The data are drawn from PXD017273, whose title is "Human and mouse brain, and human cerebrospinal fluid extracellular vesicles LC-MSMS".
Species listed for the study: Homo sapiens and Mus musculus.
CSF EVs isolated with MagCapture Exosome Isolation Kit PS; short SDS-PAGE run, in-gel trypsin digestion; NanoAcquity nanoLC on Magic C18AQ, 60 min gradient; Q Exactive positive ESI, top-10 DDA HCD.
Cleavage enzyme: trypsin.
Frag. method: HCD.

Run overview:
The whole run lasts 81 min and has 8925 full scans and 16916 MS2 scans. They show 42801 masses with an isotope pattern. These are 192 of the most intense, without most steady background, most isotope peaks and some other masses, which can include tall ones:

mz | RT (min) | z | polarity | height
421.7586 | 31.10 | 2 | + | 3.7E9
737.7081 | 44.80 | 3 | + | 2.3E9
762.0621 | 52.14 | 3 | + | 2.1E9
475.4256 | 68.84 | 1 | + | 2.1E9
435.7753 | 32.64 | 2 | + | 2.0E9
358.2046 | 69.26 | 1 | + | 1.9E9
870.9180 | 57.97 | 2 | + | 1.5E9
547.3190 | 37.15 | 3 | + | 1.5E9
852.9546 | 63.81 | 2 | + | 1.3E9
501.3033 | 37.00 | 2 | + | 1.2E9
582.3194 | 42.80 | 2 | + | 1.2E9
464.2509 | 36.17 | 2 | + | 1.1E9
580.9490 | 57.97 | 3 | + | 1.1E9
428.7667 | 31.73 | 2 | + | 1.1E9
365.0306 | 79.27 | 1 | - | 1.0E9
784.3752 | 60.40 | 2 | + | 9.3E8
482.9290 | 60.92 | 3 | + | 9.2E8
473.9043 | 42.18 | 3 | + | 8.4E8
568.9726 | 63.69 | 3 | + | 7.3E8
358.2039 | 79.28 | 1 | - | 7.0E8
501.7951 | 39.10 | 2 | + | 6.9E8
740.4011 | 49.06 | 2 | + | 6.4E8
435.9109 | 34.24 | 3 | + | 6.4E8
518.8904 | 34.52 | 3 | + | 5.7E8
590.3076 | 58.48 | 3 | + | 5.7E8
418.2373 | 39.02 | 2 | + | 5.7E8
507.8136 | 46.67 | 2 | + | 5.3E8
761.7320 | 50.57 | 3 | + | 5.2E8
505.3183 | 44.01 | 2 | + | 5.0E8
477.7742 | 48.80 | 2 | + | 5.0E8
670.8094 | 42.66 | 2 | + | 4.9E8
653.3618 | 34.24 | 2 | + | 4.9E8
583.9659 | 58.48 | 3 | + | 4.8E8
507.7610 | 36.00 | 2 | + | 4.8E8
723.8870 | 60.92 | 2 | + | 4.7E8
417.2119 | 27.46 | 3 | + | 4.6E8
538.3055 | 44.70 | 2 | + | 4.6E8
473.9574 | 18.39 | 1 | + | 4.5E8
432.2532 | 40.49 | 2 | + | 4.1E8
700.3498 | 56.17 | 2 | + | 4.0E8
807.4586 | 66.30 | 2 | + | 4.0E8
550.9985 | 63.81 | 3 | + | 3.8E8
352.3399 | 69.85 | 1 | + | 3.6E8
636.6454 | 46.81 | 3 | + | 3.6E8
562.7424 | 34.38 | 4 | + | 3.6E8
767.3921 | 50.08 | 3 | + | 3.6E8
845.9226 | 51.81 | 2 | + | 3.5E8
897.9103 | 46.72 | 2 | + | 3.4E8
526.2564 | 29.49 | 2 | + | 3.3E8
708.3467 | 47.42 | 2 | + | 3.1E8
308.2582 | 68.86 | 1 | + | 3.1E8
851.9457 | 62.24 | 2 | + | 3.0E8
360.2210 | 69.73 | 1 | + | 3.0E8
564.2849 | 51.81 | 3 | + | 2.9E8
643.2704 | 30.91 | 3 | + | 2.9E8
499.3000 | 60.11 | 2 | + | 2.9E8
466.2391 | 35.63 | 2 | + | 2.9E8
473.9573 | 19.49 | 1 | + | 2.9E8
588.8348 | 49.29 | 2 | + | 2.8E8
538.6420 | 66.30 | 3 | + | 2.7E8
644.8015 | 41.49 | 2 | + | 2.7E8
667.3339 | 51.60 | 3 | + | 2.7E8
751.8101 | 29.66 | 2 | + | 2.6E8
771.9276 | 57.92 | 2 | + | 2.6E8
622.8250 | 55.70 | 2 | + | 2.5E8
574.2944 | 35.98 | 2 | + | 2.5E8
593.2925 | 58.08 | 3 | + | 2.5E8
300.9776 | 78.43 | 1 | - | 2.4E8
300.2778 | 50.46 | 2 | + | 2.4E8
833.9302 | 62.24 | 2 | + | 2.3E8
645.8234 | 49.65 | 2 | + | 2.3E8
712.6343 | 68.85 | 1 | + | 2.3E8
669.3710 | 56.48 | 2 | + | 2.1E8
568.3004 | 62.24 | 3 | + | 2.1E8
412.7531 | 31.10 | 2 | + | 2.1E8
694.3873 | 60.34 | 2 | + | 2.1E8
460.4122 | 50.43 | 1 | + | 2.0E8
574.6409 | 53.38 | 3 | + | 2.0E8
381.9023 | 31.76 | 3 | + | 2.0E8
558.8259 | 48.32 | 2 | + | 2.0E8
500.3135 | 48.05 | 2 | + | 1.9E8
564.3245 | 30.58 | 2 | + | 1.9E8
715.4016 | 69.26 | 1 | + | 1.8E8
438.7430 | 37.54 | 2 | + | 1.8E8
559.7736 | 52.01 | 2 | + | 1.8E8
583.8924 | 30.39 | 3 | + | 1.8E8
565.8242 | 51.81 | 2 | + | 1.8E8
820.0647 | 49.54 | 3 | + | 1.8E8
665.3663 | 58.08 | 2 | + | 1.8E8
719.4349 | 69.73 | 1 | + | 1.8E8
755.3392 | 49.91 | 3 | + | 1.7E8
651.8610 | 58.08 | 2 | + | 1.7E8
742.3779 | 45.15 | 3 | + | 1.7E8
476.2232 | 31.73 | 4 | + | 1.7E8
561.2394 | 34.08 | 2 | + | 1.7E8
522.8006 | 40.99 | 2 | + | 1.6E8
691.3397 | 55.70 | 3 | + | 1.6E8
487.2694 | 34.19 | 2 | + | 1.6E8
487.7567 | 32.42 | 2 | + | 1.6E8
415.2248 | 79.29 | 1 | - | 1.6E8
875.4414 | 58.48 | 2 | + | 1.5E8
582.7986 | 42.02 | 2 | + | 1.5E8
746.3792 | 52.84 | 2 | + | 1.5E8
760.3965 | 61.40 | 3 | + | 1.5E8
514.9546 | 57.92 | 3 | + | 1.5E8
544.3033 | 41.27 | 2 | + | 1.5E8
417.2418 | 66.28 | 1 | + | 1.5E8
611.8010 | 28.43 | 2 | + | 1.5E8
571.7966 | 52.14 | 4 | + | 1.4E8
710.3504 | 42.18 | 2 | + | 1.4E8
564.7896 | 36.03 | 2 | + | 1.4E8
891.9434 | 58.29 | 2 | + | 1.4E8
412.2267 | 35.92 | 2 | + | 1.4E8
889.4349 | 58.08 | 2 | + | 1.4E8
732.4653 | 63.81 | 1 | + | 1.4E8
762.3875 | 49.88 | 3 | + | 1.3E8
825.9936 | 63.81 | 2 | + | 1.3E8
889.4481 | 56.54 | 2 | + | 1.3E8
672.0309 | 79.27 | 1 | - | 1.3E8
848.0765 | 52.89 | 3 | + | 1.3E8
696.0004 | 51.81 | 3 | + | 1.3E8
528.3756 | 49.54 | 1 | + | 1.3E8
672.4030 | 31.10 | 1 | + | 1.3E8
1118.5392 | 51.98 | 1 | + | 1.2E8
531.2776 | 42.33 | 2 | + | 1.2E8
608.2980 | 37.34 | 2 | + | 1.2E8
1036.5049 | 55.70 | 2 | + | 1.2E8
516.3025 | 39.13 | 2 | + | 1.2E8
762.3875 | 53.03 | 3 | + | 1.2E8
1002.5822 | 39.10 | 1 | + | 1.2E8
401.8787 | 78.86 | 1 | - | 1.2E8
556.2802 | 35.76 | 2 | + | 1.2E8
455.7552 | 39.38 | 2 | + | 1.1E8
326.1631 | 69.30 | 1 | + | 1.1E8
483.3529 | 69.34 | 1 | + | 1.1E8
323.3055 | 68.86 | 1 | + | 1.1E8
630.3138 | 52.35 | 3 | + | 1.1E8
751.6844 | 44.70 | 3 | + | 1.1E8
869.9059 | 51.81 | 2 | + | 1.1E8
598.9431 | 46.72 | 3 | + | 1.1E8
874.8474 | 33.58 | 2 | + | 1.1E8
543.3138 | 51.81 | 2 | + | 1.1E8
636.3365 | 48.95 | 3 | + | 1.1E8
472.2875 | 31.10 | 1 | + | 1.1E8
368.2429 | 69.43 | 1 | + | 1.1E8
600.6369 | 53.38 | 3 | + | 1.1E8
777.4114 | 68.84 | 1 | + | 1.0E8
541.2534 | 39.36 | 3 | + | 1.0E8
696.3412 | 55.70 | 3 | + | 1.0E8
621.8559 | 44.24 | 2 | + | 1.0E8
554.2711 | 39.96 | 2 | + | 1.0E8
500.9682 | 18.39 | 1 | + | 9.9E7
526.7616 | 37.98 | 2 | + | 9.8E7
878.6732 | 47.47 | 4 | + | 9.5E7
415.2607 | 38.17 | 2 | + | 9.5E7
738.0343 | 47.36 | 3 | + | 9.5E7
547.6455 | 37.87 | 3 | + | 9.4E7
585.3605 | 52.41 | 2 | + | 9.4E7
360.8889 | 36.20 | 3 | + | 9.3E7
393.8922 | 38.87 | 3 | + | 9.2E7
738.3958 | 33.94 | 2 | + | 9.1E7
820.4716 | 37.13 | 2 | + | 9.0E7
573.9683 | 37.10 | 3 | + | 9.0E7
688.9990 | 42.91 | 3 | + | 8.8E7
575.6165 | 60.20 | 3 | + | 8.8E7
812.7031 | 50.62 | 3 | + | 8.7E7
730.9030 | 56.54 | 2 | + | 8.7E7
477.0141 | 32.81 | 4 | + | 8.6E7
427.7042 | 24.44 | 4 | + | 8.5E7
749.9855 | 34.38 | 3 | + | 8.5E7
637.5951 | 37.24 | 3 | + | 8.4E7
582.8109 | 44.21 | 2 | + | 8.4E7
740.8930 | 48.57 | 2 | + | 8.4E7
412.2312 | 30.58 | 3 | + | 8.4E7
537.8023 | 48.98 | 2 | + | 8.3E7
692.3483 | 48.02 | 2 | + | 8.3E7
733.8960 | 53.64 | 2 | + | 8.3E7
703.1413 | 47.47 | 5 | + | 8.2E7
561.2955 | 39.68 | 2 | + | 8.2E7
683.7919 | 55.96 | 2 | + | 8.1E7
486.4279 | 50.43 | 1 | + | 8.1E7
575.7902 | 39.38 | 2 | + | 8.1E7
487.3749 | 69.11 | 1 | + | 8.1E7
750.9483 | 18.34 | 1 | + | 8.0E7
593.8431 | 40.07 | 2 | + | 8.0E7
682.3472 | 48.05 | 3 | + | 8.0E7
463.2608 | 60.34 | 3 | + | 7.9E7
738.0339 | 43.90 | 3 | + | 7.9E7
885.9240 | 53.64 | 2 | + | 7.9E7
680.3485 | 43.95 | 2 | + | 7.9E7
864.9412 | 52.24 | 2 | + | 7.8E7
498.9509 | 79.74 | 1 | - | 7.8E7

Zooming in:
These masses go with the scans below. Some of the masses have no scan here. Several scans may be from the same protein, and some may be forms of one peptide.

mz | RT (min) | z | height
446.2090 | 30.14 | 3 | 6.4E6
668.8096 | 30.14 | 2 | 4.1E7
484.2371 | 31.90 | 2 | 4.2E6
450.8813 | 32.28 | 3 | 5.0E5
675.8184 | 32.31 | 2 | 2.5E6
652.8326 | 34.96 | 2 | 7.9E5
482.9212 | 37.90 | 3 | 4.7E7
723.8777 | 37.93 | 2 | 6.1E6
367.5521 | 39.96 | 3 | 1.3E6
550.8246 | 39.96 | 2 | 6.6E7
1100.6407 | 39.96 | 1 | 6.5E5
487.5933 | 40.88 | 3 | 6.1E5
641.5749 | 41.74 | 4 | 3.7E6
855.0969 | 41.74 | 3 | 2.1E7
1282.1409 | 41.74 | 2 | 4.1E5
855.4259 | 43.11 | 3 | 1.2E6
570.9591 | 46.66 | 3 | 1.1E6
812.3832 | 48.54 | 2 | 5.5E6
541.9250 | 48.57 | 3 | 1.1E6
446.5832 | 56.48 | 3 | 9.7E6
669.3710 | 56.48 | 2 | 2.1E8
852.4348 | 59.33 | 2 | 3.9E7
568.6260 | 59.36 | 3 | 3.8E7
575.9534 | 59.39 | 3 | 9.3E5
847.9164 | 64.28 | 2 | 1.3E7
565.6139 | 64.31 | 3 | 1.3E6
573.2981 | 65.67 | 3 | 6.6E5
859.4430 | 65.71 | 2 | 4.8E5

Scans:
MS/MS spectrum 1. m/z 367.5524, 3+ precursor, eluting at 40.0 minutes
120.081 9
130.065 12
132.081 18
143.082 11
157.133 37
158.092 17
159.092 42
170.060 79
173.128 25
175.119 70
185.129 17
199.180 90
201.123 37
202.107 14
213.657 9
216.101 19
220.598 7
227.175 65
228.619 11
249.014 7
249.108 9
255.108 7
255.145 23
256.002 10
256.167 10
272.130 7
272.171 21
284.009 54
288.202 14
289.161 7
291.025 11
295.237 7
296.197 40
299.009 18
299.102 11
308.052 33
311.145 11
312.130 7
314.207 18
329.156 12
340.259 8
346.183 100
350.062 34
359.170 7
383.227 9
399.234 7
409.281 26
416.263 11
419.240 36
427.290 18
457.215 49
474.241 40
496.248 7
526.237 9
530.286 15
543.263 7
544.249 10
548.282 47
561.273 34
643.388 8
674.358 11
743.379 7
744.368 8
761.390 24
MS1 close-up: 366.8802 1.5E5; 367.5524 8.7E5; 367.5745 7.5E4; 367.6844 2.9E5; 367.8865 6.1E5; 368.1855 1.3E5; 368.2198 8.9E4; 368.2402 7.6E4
Assignments:
175.119  y1
289.161  y2
346.183  y3
474.241  y4
561.273  y5
674.358  y6
761.390  y7
227.175  b2
340.259  b3
427.290  b4
158.092  y1-NH3
329.156  y3-NH3
457.215  y4-NH3
543.263  y5-H2O
544.249  y5-NH3
743.379  y7-H2O
744.368  y7-NH3
409.281  b4-H2O
199.180  a2
173.128  int(IS-CO)
201.123  int(IS)
296.197  int(LIS-H2O)
314.207  int(LIS)
Sequences that fit:
1. LLISLSQGNR (confidence 0.99)
Source protein: Annexin A11 (ANXA11, P50995)

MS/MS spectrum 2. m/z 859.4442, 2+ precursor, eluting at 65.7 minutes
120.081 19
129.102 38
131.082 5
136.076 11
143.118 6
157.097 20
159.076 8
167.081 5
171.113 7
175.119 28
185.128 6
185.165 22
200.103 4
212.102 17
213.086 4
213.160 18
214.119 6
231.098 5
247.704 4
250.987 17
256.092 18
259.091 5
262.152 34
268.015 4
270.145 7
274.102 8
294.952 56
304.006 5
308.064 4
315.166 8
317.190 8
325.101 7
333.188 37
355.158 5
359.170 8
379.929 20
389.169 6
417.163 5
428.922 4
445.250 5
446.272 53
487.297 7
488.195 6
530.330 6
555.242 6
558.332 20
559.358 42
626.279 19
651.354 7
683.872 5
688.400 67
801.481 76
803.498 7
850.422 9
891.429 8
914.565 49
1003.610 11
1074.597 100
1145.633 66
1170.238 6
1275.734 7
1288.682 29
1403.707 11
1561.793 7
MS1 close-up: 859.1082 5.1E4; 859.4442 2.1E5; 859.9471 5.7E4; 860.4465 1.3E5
Assignments:
175.119  y1
262.152  y2
333.188  y3
446.272  y4
559.358  y5
688.400  y6
801.481  y7
914.565  y8
1074.597  y9
1145.633  y10
1288.682  y11
1403.707  y12
1561.793  y14
157.097  b2
214.119  b3
315.166  b4
555.242  b6-H2O
626.279  b7-H2O
129.102  a2
131.082  int(GT-CO)
159.076  int(GT)
185.128  int(LA)
231.098  int(DE[Methyl]-CO)
256.092  int(GTD-H2O)
259.091  int(DE[Methyl])
274.102  int(GTD)
417.163  int(GTDE[Methyl])
Sequences that fit:
1. GVGTDE[Methyl]AC[Carbamidomethyl]LIEILASR (confidence 0.90)
Source protein: Annexin A11 (ANXA11, P50995)

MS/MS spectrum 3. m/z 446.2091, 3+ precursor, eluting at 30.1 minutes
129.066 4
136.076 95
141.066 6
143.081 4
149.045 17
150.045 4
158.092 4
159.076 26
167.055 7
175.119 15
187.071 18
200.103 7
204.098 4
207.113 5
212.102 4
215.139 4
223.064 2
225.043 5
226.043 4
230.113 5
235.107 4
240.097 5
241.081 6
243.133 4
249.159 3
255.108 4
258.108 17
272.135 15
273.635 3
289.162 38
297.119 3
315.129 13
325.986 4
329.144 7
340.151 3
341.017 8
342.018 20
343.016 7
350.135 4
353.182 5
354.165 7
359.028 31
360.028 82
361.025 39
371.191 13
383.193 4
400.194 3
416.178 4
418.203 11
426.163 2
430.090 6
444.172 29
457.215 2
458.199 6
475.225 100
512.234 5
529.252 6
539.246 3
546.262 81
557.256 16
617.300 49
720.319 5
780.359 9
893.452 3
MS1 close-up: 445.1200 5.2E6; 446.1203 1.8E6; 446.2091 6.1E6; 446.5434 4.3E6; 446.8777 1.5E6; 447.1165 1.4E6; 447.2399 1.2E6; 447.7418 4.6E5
Assignments:
175.119  y1
289.162  y2
418.203  y3
475.225  y4
546.262  y5
273.635  y5^2
617.300  y6
780.359  y7
893.452  y8
187.071  b2
315.129  b3
444.172  b4
557.256  b5
720.319  b6
158.092  y1-NH3
272.135  y2-NH3
400.194  y3-H2O
457.215  y4-H2O
458.199  y4-NH3
297.119  b3-H2O
426.163  b4-H2O
539.246  b5-H2O
159.076  a2
416.178  a4
129.066  int(AG)
143.081  int(AA)
200.103  int(AQ)
207.113  int(YA-CO)
215.139  int(EL-CO)
230.113  int(QE-CO)
235.107  int(YA)
240.097  int(QE-H2O)
243.133  int(EL)
258.108  int(QE)
329.144  int(AQE)
353.182  int(QEL-H2O)
371.191  int(QEL)
136.076  imm(Y)
Sequences that fit:
1. DAQELYAAGENR (confidence 0.99)
Source protein: Annexin A11 (ANXA11, P50995)

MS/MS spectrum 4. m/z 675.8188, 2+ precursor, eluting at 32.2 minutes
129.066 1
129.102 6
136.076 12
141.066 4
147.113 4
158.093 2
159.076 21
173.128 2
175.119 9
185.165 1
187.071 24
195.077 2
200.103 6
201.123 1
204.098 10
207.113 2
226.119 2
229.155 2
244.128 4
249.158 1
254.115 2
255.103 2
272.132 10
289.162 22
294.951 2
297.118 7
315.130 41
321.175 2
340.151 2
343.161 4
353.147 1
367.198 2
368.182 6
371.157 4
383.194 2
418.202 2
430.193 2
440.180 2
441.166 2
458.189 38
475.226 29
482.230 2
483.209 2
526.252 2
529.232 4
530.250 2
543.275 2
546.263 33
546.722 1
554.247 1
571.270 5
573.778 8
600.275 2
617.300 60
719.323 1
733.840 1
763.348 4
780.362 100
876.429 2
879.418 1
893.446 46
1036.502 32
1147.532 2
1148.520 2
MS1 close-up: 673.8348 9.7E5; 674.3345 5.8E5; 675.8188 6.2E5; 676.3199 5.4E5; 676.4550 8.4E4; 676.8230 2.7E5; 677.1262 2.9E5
Relative to scan 3, this peptide measures about 14.02 Da heavier. Recurring here: scan 3's y1, y2, y3, y4, y5, y6, y7 and y8. Shifted by that mass: that scan's b4 to 458.189, b5 to 571.270.
Assignments:
175.119  y1
289.162  y2
418.202  y3
475.226  y4
546.263  y5
617.300  y6
780.362  y7
893.446  y8
1036.502  y9
187.071  b2
315.130  b3
458.189  b4
571.270  b5
158.093  y1-NH3
272.132  y2-NH3
529.232  y5-NH3
600.275  y6-NH3
1147.532  y10-NH3
573.778  y10-H2O^2
297.118  b3-H2O
440.180  b4-H2O
441.166  b4-NH3
554.247  b5-NH3
159.076  a2
430.193  a4
543.275  a5
129.066  int(AG)
200.103  int(AQ)
343.161  int(AQE[Methyl])
136.076  imm(Y)
Sequences that fit:
1. DAQE[Methyl]LYAAGENR (confidence 0.90)
Source protein: Annexin A11 (ANXA11, P50995)

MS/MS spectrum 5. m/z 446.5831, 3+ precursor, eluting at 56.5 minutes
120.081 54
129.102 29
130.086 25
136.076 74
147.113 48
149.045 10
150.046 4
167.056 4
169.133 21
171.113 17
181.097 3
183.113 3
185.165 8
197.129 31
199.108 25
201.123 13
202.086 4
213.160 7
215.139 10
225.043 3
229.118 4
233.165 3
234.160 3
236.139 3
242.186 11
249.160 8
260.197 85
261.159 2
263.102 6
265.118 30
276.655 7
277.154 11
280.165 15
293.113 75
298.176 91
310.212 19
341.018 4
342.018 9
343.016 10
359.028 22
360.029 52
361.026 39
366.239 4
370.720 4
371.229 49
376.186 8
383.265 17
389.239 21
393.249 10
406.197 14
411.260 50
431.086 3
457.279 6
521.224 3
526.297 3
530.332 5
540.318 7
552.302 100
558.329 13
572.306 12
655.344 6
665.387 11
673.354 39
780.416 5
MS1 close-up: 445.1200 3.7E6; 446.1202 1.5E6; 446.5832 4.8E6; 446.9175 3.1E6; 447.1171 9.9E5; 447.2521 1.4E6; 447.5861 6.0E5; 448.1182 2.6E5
Assignments:
147.113  y1
260.197  y2
389.239  y3
552.302  y4
276.655  y4^2
665.387  y5
780.416  y6
199.108  b2
298.176  b3
411.260  b4
558.329  b5
673.354  b6
129.102  y1-H2O
130.086  y1-NH3
242.186  y2-H2O
371.229  y3-H2O
181.097  b2-H2O
280.165  b3-H2O
393.249  b4-H2O
540.318  b5-H2O
655.344  b6-H2O
171.113  a2
383.265  a4
530.332  a5
169.133  int(PV-CO)
185.165  int(VL-CO)
197.129  int(PV)
201.123  int(DI-CO)
213.160  int(VL)
229.118  int(DI)
233.165  int(LF-CO)
249.160  int(IY-CO)
261.159  int(LF)
263.102  int(FD)
265.118  int(YE-CO)
277.154  int(IY)
293.113  int(YE)
310.212  int(PVL)
376.186  int(LFD)
406.197  int(IYE)
457.279  int(PVLF)
521.224  int(DIYE)
572.306  int(PVLFD)
120.081  imm(F)
136.076  imm(Y)
Sequences that fit:
1. TPVLFDIYEIK (confidence 0.99)
Source protein: Annexin A11 (ANXA11, P50995)

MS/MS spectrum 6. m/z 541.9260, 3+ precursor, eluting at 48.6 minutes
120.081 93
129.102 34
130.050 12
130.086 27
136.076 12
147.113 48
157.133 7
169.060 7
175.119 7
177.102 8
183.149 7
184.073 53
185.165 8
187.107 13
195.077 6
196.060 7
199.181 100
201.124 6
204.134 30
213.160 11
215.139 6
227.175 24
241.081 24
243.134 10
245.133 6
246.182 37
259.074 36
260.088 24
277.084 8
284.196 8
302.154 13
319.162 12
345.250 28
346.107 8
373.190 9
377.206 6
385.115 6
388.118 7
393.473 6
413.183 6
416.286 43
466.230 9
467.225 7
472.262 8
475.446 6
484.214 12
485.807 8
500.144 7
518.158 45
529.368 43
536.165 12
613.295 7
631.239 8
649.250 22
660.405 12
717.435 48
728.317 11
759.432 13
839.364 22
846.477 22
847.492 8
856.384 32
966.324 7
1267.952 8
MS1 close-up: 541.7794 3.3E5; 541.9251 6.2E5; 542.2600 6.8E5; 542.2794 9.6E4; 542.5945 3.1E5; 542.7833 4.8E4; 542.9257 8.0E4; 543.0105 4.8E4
Assignments:
147.113  y1
246.182  y2
345.250  y3
416.286  y4
529.368  y5
660.405  y6
717.435  y7
846.477  y8
277.084  b2
536.165  b5
649.250  b6
129.102  y1-H2O
130.086  y1-NH3
259.074  b2-H2O
346.107  b3-H2O
518.158  b5-H2O
631.239  b6-H2O
260.088  int(SGD)
284.196  int(LAV)
302.154  int(GML)
373.190  int(GMLA)
Sequences that fit:
1. EM[Oxidation]SGDLEEGMLAVVK (confidence 0.99)
Source protein: Annexin A11 (ANXA11, P50995)

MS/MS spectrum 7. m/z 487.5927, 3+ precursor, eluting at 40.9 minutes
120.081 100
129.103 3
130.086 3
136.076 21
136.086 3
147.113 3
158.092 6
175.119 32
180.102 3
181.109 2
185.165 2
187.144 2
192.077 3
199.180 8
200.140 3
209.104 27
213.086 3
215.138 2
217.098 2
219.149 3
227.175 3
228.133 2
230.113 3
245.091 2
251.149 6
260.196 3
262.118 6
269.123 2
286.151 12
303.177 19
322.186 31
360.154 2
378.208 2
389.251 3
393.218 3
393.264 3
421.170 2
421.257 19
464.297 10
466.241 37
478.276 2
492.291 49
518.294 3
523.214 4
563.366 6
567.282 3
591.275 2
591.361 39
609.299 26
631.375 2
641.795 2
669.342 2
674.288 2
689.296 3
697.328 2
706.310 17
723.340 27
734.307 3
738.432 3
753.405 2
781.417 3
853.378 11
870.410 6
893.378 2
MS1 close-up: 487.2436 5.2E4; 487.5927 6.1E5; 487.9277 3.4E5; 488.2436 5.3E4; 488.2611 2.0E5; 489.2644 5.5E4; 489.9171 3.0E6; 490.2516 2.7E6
Assignments:
175.119  y1
303.177  y2
466.241  y3
609.299  y4
723.340  y5
870.410  y6
209.104  b2
322.186  b3
421.257  b4
492.291  b5
591.361  b6
738.432  b7
158.092  y1-NH3
286.151  y2-NH3
706.310  y5-NH3
853.378  y6-NH3
181.109  a2
464.297  a5
563.366  a6
251.149  int(HL)
262.118  int(FN)
421.170  int(NE[Methyl]Y)
120.081  imm(F)
136.076  imm(Y)
Sequences that fit:
1. AHLVAVFNE[Methyl]YQR (confidence 0.90)
Source protein: Annexin A11 (ANXA11, P50995)

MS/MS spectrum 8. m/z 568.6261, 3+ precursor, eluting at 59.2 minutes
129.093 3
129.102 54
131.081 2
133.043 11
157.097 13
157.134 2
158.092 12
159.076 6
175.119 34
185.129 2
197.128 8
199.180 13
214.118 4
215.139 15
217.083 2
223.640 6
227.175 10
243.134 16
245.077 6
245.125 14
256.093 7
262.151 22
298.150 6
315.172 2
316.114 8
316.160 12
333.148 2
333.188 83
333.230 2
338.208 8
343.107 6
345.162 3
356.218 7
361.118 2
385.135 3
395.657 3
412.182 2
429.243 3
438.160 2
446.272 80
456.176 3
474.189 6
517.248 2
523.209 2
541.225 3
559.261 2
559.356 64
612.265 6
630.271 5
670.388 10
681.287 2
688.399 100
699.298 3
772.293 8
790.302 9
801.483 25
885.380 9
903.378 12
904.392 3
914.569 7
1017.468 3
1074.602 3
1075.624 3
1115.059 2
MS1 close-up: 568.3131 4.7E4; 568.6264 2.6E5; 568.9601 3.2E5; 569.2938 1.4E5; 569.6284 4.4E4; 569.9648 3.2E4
Compared with scan 2, the neutral mass is about 14.02 Da lighter. Recurring here: that scan's y2, y3, y4, y5, y6, y7, y8 and y9.
Assignments:
175.119  y1
262.151  y2
333.188  y3
446.272  y4
223.640  y4^2
559.356  y5
688.399  y6
801.483  y7
914.569  y8
1074.602  y9
157.097  b2
214.118  b3
630.271  b7
790.302  b8
903.378  b9
158.092  y1-NH3
245.125  y2-NH3
316.160  y3-NH3
429.243  y4-NH3
670.388  y6-H2O
412.182  b5-H2O
541.225  b6-H2O
612.265  b7-H2O
772.293  b8-H2O
885.380  b9-H2O
129.102  a2
131.081  int(GT-CO)
157.134  int(LA-CO)
159.076  int(GT)
185.129  int(LA)
199.180  int(LI-CO)
215.139  int(IE-CO)
217.083  int(TD)
227.175  int(LI)
243.134  int(IE)
245.077  int(DE)
316.114  int(DEA)
338.208  int(LIE-H2O)
343.107  int(EAC[Carbamidomethyl]-H2O)
345.162  int(AC[Carbamidomethyl]L)
356.218  int(LIE)
361.118  int(EAC[Carbamidomethyl])
133.043  imm(C(cam))
Sequences that fit:
1. GVGTDEAC[Carbamidomethyl]LIEILASR (confidence 0.99)
Source protein: Annexin A11 (ANXA11, P50995)

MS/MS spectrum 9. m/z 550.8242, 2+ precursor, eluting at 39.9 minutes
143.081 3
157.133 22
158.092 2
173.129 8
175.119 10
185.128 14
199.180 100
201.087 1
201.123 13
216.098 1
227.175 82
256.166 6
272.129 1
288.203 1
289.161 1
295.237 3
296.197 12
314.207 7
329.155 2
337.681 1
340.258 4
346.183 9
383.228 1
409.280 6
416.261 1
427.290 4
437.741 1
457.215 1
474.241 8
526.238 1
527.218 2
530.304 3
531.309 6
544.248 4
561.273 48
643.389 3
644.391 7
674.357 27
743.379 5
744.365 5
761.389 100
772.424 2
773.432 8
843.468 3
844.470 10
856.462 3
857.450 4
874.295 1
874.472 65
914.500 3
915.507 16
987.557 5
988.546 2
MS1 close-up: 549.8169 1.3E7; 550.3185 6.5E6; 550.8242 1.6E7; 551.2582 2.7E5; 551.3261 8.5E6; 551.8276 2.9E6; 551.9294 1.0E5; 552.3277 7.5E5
The same neutral mass as scan 1, at another charge and at about the same time. Shared peaks include scan 1's b4, y1, y2, y3, y4, y5, y6 and y7.
Assignments:
175.119  y1
289.161  y2
346.183  y3
474.241  y4
561.273  y5
674.357  y6
337.681  y6^2
761.389  y7
874.472  y8
437.741  y8^2
987.557  y9
227.175  b2
340.258  b3
427.290  b4
158.092  y1-NH3
329.155  y3-NH3
457.215  y4-NH3
544.248  y5-NH3
743.379  y7-H2O
744.365  y7-NH3
856.462  y8-H2O
857.450  y8-NH3
409.280  b4-H2O
199.180  a2
173.129  int(IS-CO)
201.123  int(IS)
216.098  int(SQ)
296.197  int(LIS-H2O)
314.207  int(LIS)
Sequences that fit:
1. LLISLSQGNR (confidence 0.99)
Source protein: Annexin A11 (ANXA11, P50995)

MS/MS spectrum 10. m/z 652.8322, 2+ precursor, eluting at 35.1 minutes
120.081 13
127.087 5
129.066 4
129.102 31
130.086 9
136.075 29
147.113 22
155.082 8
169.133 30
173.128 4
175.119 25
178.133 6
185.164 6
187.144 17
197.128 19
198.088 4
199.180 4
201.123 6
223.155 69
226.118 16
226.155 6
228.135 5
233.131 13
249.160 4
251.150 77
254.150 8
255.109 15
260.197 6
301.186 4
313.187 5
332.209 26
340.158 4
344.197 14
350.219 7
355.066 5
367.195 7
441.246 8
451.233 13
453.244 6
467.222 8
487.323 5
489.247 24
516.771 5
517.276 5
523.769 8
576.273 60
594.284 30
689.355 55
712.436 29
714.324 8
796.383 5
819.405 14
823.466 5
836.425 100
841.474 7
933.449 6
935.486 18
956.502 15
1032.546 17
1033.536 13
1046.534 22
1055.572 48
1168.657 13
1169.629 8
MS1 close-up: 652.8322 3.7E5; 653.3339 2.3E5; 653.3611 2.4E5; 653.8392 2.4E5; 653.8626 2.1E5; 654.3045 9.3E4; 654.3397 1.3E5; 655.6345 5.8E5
Assignments:
175.119  y1
489.247  y4
576.273  y5
689.355  y6
836.425  y7
935.486  y8
1032.546  y9
516.771  y9^2
129.066  b2
819.405  y7-NH3
198.088  b3-H2O
255.109  b4-H2O
451.233  b6-H2O
254.150  int(GPV)
344.197  int(PVF)
120.081  imm(F)
517.276  y9^2 isotope
Sequences that fit:
1. AGSGPVFLSGQER (confidence 0.99)
Source protein: Nucleoplasmin-2 (NPM2, Q86SE8)
Probably mixed in: HLVDEPQNLIK, 2+, precursor 653.36. Ions: y1 147.113, b2 251.150, y2 260.197, b3 350.219, y4 487.323, b5 594.284, y6 712.436, y7 841.474, y8 956.502, y9 1055.572, y10 1168.657

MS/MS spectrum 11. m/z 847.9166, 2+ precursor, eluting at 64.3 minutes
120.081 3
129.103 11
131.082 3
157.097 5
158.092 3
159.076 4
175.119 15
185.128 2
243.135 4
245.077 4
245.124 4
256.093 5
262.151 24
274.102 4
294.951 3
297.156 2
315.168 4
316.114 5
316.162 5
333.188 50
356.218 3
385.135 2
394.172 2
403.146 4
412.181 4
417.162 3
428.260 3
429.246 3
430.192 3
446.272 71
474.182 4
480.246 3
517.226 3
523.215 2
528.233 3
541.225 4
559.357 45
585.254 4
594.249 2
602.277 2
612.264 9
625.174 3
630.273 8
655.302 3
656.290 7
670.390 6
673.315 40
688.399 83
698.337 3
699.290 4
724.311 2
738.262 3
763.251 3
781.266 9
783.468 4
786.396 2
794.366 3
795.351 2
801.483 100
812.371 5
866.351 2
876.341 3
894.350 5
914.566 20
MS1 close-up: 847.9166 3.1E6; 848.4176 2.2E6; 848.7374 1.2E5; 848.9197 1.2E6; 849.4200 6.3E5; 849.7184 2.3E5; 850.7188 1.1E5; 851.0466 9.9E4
Against scan 8, the neutral mass is about 9.04 Da lighter. Shared peaks include scan 8's y1, y2, y3, y4, y5, y6, y7 and y8. Shifted by that mass: that scan's b8 to 781.266, b9 to 894.350.
Assignments:
175.119  y1
262.151  y2
333.188  y3
446.272  y4
559.357  y5
688.399  y6
801.483  y7
914.566  y8
157.097  b2
315.168  b4
430.192  b5
630.273  b7
781.266  b8
894.350  b9
158.092  y1-NH3
245.124  y2-NH3
316.162  y3-NH3
428.260  y4-H2O
429.246  y4-NH3
670.390  y6-H2O
783.468  y7-H2O
297.156  b4-H2O
412.181  b5-H2O
541.225  b6-H2O
612.264  b7-H2O
763.251  b8-H2O
876.341  b9-H2O
129.103  a2
602.277  a7
866.351  a9
131.082  int(GT-CO)
159.076  int(GT)
185.128  int(LA)
243.135  int(IE)
245.077  int(DE)
256.093  int(GTD-H2O)
274.102  int(GTD)
316.114  int(DEA)
356.218  int(LIE)
403.146  int(GTDE)
417.162  int(TDEA)
Sequences that fit:
1. GVGTDEAC[Trioxidation]LIEILASR (confidence 0.90)
Source protein: Annexin A11 (ANXA11, P50995)

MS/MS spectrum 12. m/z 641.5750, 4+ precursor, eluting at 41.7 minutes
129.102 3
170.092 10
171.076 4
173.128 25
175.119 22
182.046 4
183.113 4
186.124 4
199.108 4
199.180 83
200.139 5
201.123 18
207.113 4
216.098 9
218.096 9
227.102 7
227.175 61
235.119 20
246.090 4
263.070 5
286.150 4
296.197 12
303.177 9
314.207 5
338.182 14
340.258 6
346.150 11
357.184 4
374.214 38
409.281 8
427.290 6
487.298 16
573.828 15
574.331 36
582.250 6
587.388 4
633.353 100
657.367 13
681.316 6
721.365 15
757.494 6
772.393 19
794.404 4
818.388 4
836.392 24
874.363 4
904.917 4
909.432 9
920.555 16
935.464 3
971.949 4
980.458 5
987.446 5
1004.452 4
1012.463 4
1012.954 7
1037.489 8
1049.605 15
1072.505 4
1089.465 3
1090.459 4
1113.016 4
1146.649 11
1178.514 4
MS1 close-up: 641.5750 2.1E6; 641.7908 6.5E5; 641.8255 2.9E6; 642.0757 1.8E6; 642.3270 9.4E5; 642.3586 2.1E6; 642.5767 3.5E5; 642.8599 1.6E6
Against scan 1, this peptide measures about 1462.64 Da heavier. The peaks in common include that scan's b2, b3, b4 and y1.
Assignments:
175.119  y1
303.177  y2
374.214  y3
487.298  y4
574.331  y5
721.365  y6
836.392  y7
935.464  y8
904.917  y16^2
1012.463  y18^2
227.175  b2
340.258  b3
427.290  b4
286.150  y2-NH3
357.184  y3-NH3
657.367  y6-CH4SO
772.393  y7-CH4SO
818.388  y7-H2O
980.458  y18-CH4SO^2
409.281  b4-H2O
199.180  a2
173.128  int(IS-CO)
183.113  int(IS-H2O)
201.123  int(IS)
216.098  int(SQ)
263.070  int(DM[Oxidation])
296.197  int(LIS-H2O)
314.207  int(LIS)
Sequences that fit:
1. LLISLSQGNRDESTNVDM[Oxidation]SLAQR (confidence 0.99)
Source protein: Annexin A11 (ANXA11, P50995)
Probably mixed in: HPEYAVSVLLR, 2+, precursor 642.36. Ions: b2 235.119, y5 587.388, y7 757.494, y8 920.555, y9 1049.605, y10 1146.649

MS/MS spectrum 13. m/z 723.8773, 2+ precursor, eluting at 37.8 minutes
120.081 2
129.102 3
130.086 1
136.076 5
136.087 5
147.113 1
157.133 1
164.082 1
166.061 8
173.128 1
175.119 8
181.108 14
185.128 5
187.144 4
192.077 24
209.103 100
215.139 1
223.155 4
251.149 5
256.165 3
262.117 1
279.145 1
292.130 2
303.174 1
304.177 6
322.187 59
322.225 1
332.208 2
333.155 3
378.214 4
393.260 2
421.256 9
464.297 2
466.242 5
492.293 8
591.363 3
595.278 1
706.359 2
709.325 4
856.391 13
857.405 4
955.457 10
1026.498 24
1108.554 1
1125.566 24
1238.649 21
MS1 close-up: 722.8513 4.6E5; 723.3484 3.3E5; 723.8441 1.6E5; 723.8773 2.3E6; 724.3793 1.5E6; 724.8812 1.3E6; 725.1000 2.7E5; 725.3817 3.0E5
Relative to scan 7, the neutral mass is about 14.02 Da lighter. The peaks in common include scan 7's b2, b3, b4, b5, b6, y1, y2 and y3. Shifted by that mass: scan 7's y4 to 595.278, y5 to 709.325, y6 to 856.391.
Assignments:
175.119  y1
303.174  y2
466.242  y3
595.278  y4
709.325  y5
856.391  y6
955.457  y7
1026.498  y8
1125.566  y9
1238.649  y10
209.103  b2
322.187  b3
421.256  b4
492.293  b5
591.363  b6
304.177  b3-H2O
181.108  a2
393.260  a4
464.297  a5
223.155  int(HL-CO)
251.149  int(HL)
262.117  int(FN)
292.130  int(YQ)
120.081  imm(F)
136.076  imm(Y)
Sequences that fit:
1. AHLVAVFNEYQR (confidence 0.99)
Source protein: Annexin A11 (ANXA11, P50995)

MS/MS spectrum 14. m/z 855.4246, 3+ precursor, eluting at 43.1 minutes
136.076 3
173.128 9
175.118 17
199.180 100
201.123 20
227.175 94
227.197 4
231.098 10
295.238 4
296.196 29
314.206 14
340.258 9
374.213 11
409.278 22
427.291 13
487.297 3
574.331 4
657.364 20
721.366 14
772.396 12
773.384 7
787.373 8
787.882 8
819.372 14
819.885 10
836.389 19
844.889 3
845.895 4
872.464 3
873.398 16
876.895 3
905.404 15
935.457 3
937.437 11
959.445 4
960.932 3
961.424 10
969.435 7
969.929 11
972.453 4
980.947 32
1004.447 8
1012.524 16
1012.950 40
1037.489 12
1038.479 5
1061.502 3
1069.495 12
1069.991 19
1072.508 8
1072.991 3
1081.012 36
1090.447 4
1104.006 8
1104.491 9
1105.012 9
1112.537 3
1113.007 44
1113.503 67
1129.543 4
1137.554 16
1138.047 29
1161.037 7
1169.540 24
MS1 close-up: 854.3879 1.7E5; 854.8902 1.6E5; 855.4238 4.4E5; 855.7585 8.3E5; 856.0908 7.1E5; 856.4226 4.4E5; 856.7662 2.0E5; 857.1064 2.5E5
Against scan 12, this peptide measures about 0.98 Da heavier. The peaks in common include scan 12's b4, y1, y3, y4, y5, y6, y7 and y8. Moved by the same mass, divided by the ion's charge: scan 12's y16^2 to 905.404, y18^2 to 1012.950.
Assignments:
175.118  y1
374.213  y3
487.297  y4
574.331  y5
721.366  y6
836.389  y7
935.457  y8
819.372  y14^2
876.895  y15^2
905.404  y16^2
969.435  y17^2
1012.950  y18^2
1069.495  y19^2
1113.007  y20^2
1169.540  y21^2
227.175  b2
340.258  b3
427.291  b4
657.364  y6-CH4SO
772.396  y7-CH4SO
844.889  y15-CH4SO^2
937.437  y17-CH4SO^2
960.932  y17-NH3^2
980.947  y18-CH4SO^2
1004.447  y18-NH3^2
1037.489  y19-CH4SO^2
1081.012  y20-CH4SO^2
1104.006  y20-H2O^2
1104.491  y20-NH3^2
1137.554  y21-CH4SO^2
1161.037  y21-NH3^2
409.278  b4-H2O
199.180  a2
173.128  int(IS-CO)
201.123  int(IS)
296.196  int(LIS-H2O)
314.206  int(LIS)
969.929  y17^2 isotope
1069.991  y19^2 isotope
1113.503  y20^2 isotope
1138.047  y21-CH4SO^2 isotope
Sequences that fit:
1. LLISLSQGN[Deamidated]RDESTNVDM[Oxidation]SLAQR (confidence 0.85)
2. LLISLSQGNRDESTN[Deamidated]VDM[Oxidation]SLAQR (confidence 0.10)
Source protein: Annexin A11 (ANXA11, P50995)

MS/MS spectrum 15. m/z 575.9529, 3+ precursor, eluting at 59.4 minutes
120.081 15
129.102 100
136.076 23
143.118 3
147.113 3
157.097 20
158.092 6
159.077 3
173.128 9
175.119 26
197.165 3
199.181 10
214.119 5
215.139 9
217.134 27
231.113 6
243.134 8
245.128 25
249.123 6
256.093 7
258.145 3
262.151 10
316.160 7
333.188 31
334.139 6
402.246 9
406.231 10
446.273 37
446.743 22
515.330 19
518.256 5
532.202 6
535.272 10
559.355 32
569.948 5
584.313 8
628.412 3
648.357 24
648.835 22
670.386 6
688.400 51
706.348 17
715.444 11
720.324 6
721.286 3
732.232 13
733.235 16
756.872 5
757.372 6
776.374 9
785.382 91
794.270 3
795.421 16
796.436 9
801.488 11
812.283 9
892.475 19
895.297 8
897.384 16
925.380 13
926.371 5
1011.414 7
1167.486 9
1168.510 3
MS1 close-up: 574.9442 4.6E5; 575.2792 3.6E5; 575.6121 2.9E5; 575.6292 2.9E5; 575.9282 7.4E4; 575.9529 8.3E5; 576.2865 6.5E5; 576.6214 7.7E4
Compared with scan 8, the neutral mass is about 21.98 Da heavier. The peaks in common include scan 8's b3, y1, y2, y3, y4, y5, y6 and y7. Moved by the same mass: scan 8's b8 to 812.283.
Assignments:
175.119  y1
262.151  y2
333.188  y3
446.273  y4
559.355  y5
688.400  y6
801.488  y7
648.835  y11^2
706.348  y12^2
756.872  y13^2
785.382  y14^2
157.097  b2
214.119  b3
812.283  b8
158.092  y1-NH3
245.128  y2-NH3
316.160  y3-NH3
670.386  y6-H2O
776.374  y14-H2O^2
794.270  b8-H2O
129.102  a2
569.948  precursor-H2O^3
159.077  int(GT)
215.139  int(IE-CO)
243.134  int(IE)
258.145  int(VGT)
757.372  y13^2 isotope
Sequences that fit:
1. GVGTDEAC[Carbamidomethyl]LIEILASR plus a sodium ion in place of a proton (+21.982 Da), site not determined (confidence 0.90)
Source protein: Annexin A11 (ANXA11, P50995)

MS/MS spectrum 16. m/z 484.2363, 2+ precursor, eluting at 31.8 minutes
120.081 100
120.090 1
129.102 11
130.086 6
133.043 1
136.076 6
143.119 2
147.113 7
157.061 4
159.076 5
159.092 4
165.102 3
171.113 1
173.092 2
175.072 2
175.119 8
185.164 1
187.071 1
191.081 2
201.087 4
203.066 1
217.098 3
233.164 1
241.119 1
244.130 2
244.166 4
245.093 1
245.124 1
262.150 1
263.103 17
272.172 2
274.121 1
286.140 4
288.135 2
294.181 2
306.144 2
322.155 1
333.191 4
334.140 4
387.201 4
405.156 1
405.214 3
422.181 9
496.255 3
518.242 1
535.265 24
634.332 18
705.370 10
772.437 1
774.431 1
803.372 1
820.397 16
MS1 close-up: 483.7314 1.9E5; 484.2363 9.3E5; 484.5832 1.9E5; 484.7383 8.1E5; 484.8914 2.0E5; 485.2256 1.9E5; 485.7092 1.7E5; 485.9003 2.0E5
Assignments:
175.119  y1
262.150  y2
422.181  y3
535.265  y4
634.332  y5
705.370  y6
820.397  y7
263.103  b2
334.140  b3
245.124  y2-NH3
405.156  y3-NH3
518.242  y4-NH3
803.372  y7-NH3
245.093  b2-H2O
306.144  a3
143.119  int(AV-CO)
159.076  int(N[Deamidated]A-CO)
171.113  int(AV)
187.071  int(N[Deamidated]A)
274.121  int(LC[Carbamidomethyl])
286.140  int(N[Deamidated]AV)
120.081  imm(F)
133.043  imm(C(cam))
Sequences that fit:
1. FN[Deamidated]AVLC[Carbamidomethyl]SR (confidence 0.99)
Source protein: Annexin A11 (ANXA11, P50995)

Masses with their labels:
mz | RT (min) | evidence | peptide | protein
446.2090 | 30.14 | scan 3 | DAQELYAAGENR | ANXA11
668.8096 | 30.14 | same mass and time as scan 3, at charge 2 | DAQELYAAGENR | ANXA11
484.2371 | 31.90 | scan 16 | FN[Deamidated]AVLC[Carbamidomethyl]SR | ANXA11
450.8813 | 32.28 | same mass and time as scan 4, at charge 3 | DAQE[Methyl]LYAAGENR | ANXA11
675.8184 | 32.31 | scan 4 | DAQE[Methyl]LYAAGENR | ANXA11
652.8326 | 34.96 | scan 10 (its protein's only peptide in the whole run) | AGSGPVFLSGQER | NPM2 (rests on one peptide)
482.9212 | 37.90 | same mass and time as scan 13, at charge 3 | AHLVAVFNEYQR | ANXA11
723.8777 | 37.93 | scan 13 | AHLVAVFNEYQR | ANXA11
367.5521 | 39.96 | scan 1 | LLISLSQGNR | ANXA11
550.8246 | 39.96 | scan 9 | LLISLSQGNR | ANXA11
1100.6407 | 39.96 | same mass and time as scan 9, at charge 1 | LLISLSQGNR | ANXA11
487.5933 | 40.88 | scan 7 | AHLVAVFNE[Methyl]YQR | ANXA11
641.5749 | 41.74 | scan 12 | LLISLSQGNRDESTNVDM[Oxidation]SLAQR | ANXA11
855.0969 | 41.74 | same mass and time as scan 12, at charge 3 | LLISLSQGNRDESTNVDM[Oxidation]SLAQR | ANXA11
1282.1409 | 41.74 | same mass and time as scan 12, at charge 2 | LLISLSQGNRDESTNVDM[Oxidation]SLAQR | ANXA11
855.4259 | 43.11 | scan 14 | LLISLSQGN[Deamidated]RDESTNVDM[Oxidation]SLAQR (site uncertain) | ANXA11
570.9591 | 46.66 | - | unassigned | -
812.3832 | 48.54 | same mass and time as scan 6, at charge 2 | EM[Oxidation]SGDLEEGMLAVVK | ANXA11
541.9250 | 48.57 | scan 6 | EM[Oxidation]SGDLEEGMLAVVK | ANXA11
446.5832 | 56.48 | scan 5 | TPVLFDIYEIK | ANXA11
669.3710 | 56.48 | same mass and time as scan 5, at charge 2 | TPVLFDIYEIK | ANXA11
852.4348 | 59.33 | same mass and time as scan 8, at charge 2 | GVGTDEAC[Carbamidomethyl]LIEILASR | ANXA11
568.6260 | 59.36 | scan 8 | GVGTDEAC[Carbamidomethyl]LIEILASR | ANXA11
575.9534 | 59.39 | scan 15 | GVGTDEAC[Carbamidomethyl]LIEILASR and a sodium ion in place of a proton (+21.982 Da), position not fixed by the fragments | ANXA11
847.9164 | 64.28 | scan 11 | GVGTDEAC[Trioxidation]LIEILASR | ANXA11
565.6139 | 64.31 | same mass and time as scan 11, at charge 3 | GVGTDEAC[Trioxidation]LIEILASR | ANXA11
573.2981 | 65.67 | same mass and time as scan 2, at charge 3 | GVGTDE[Methyl]AC[Carbamidomethyl]LIEILASR | ANXA11
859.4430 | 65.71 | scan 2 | GVGTDE[Methyl]AC[Carbamidomethyl]LIEILASR | ANXA11

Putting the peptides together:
- Scans 1, 2, 3, 4, 5, 6, 7, 8, 9, 11, 12, 13, 14, 15 and 16: 8 peptides of Annexin A11 (ANXA11, P50995). These scans cover residues 272-282, 287-302, 337-371, 379-386, 389-400 and 413-427 of its 505 residues.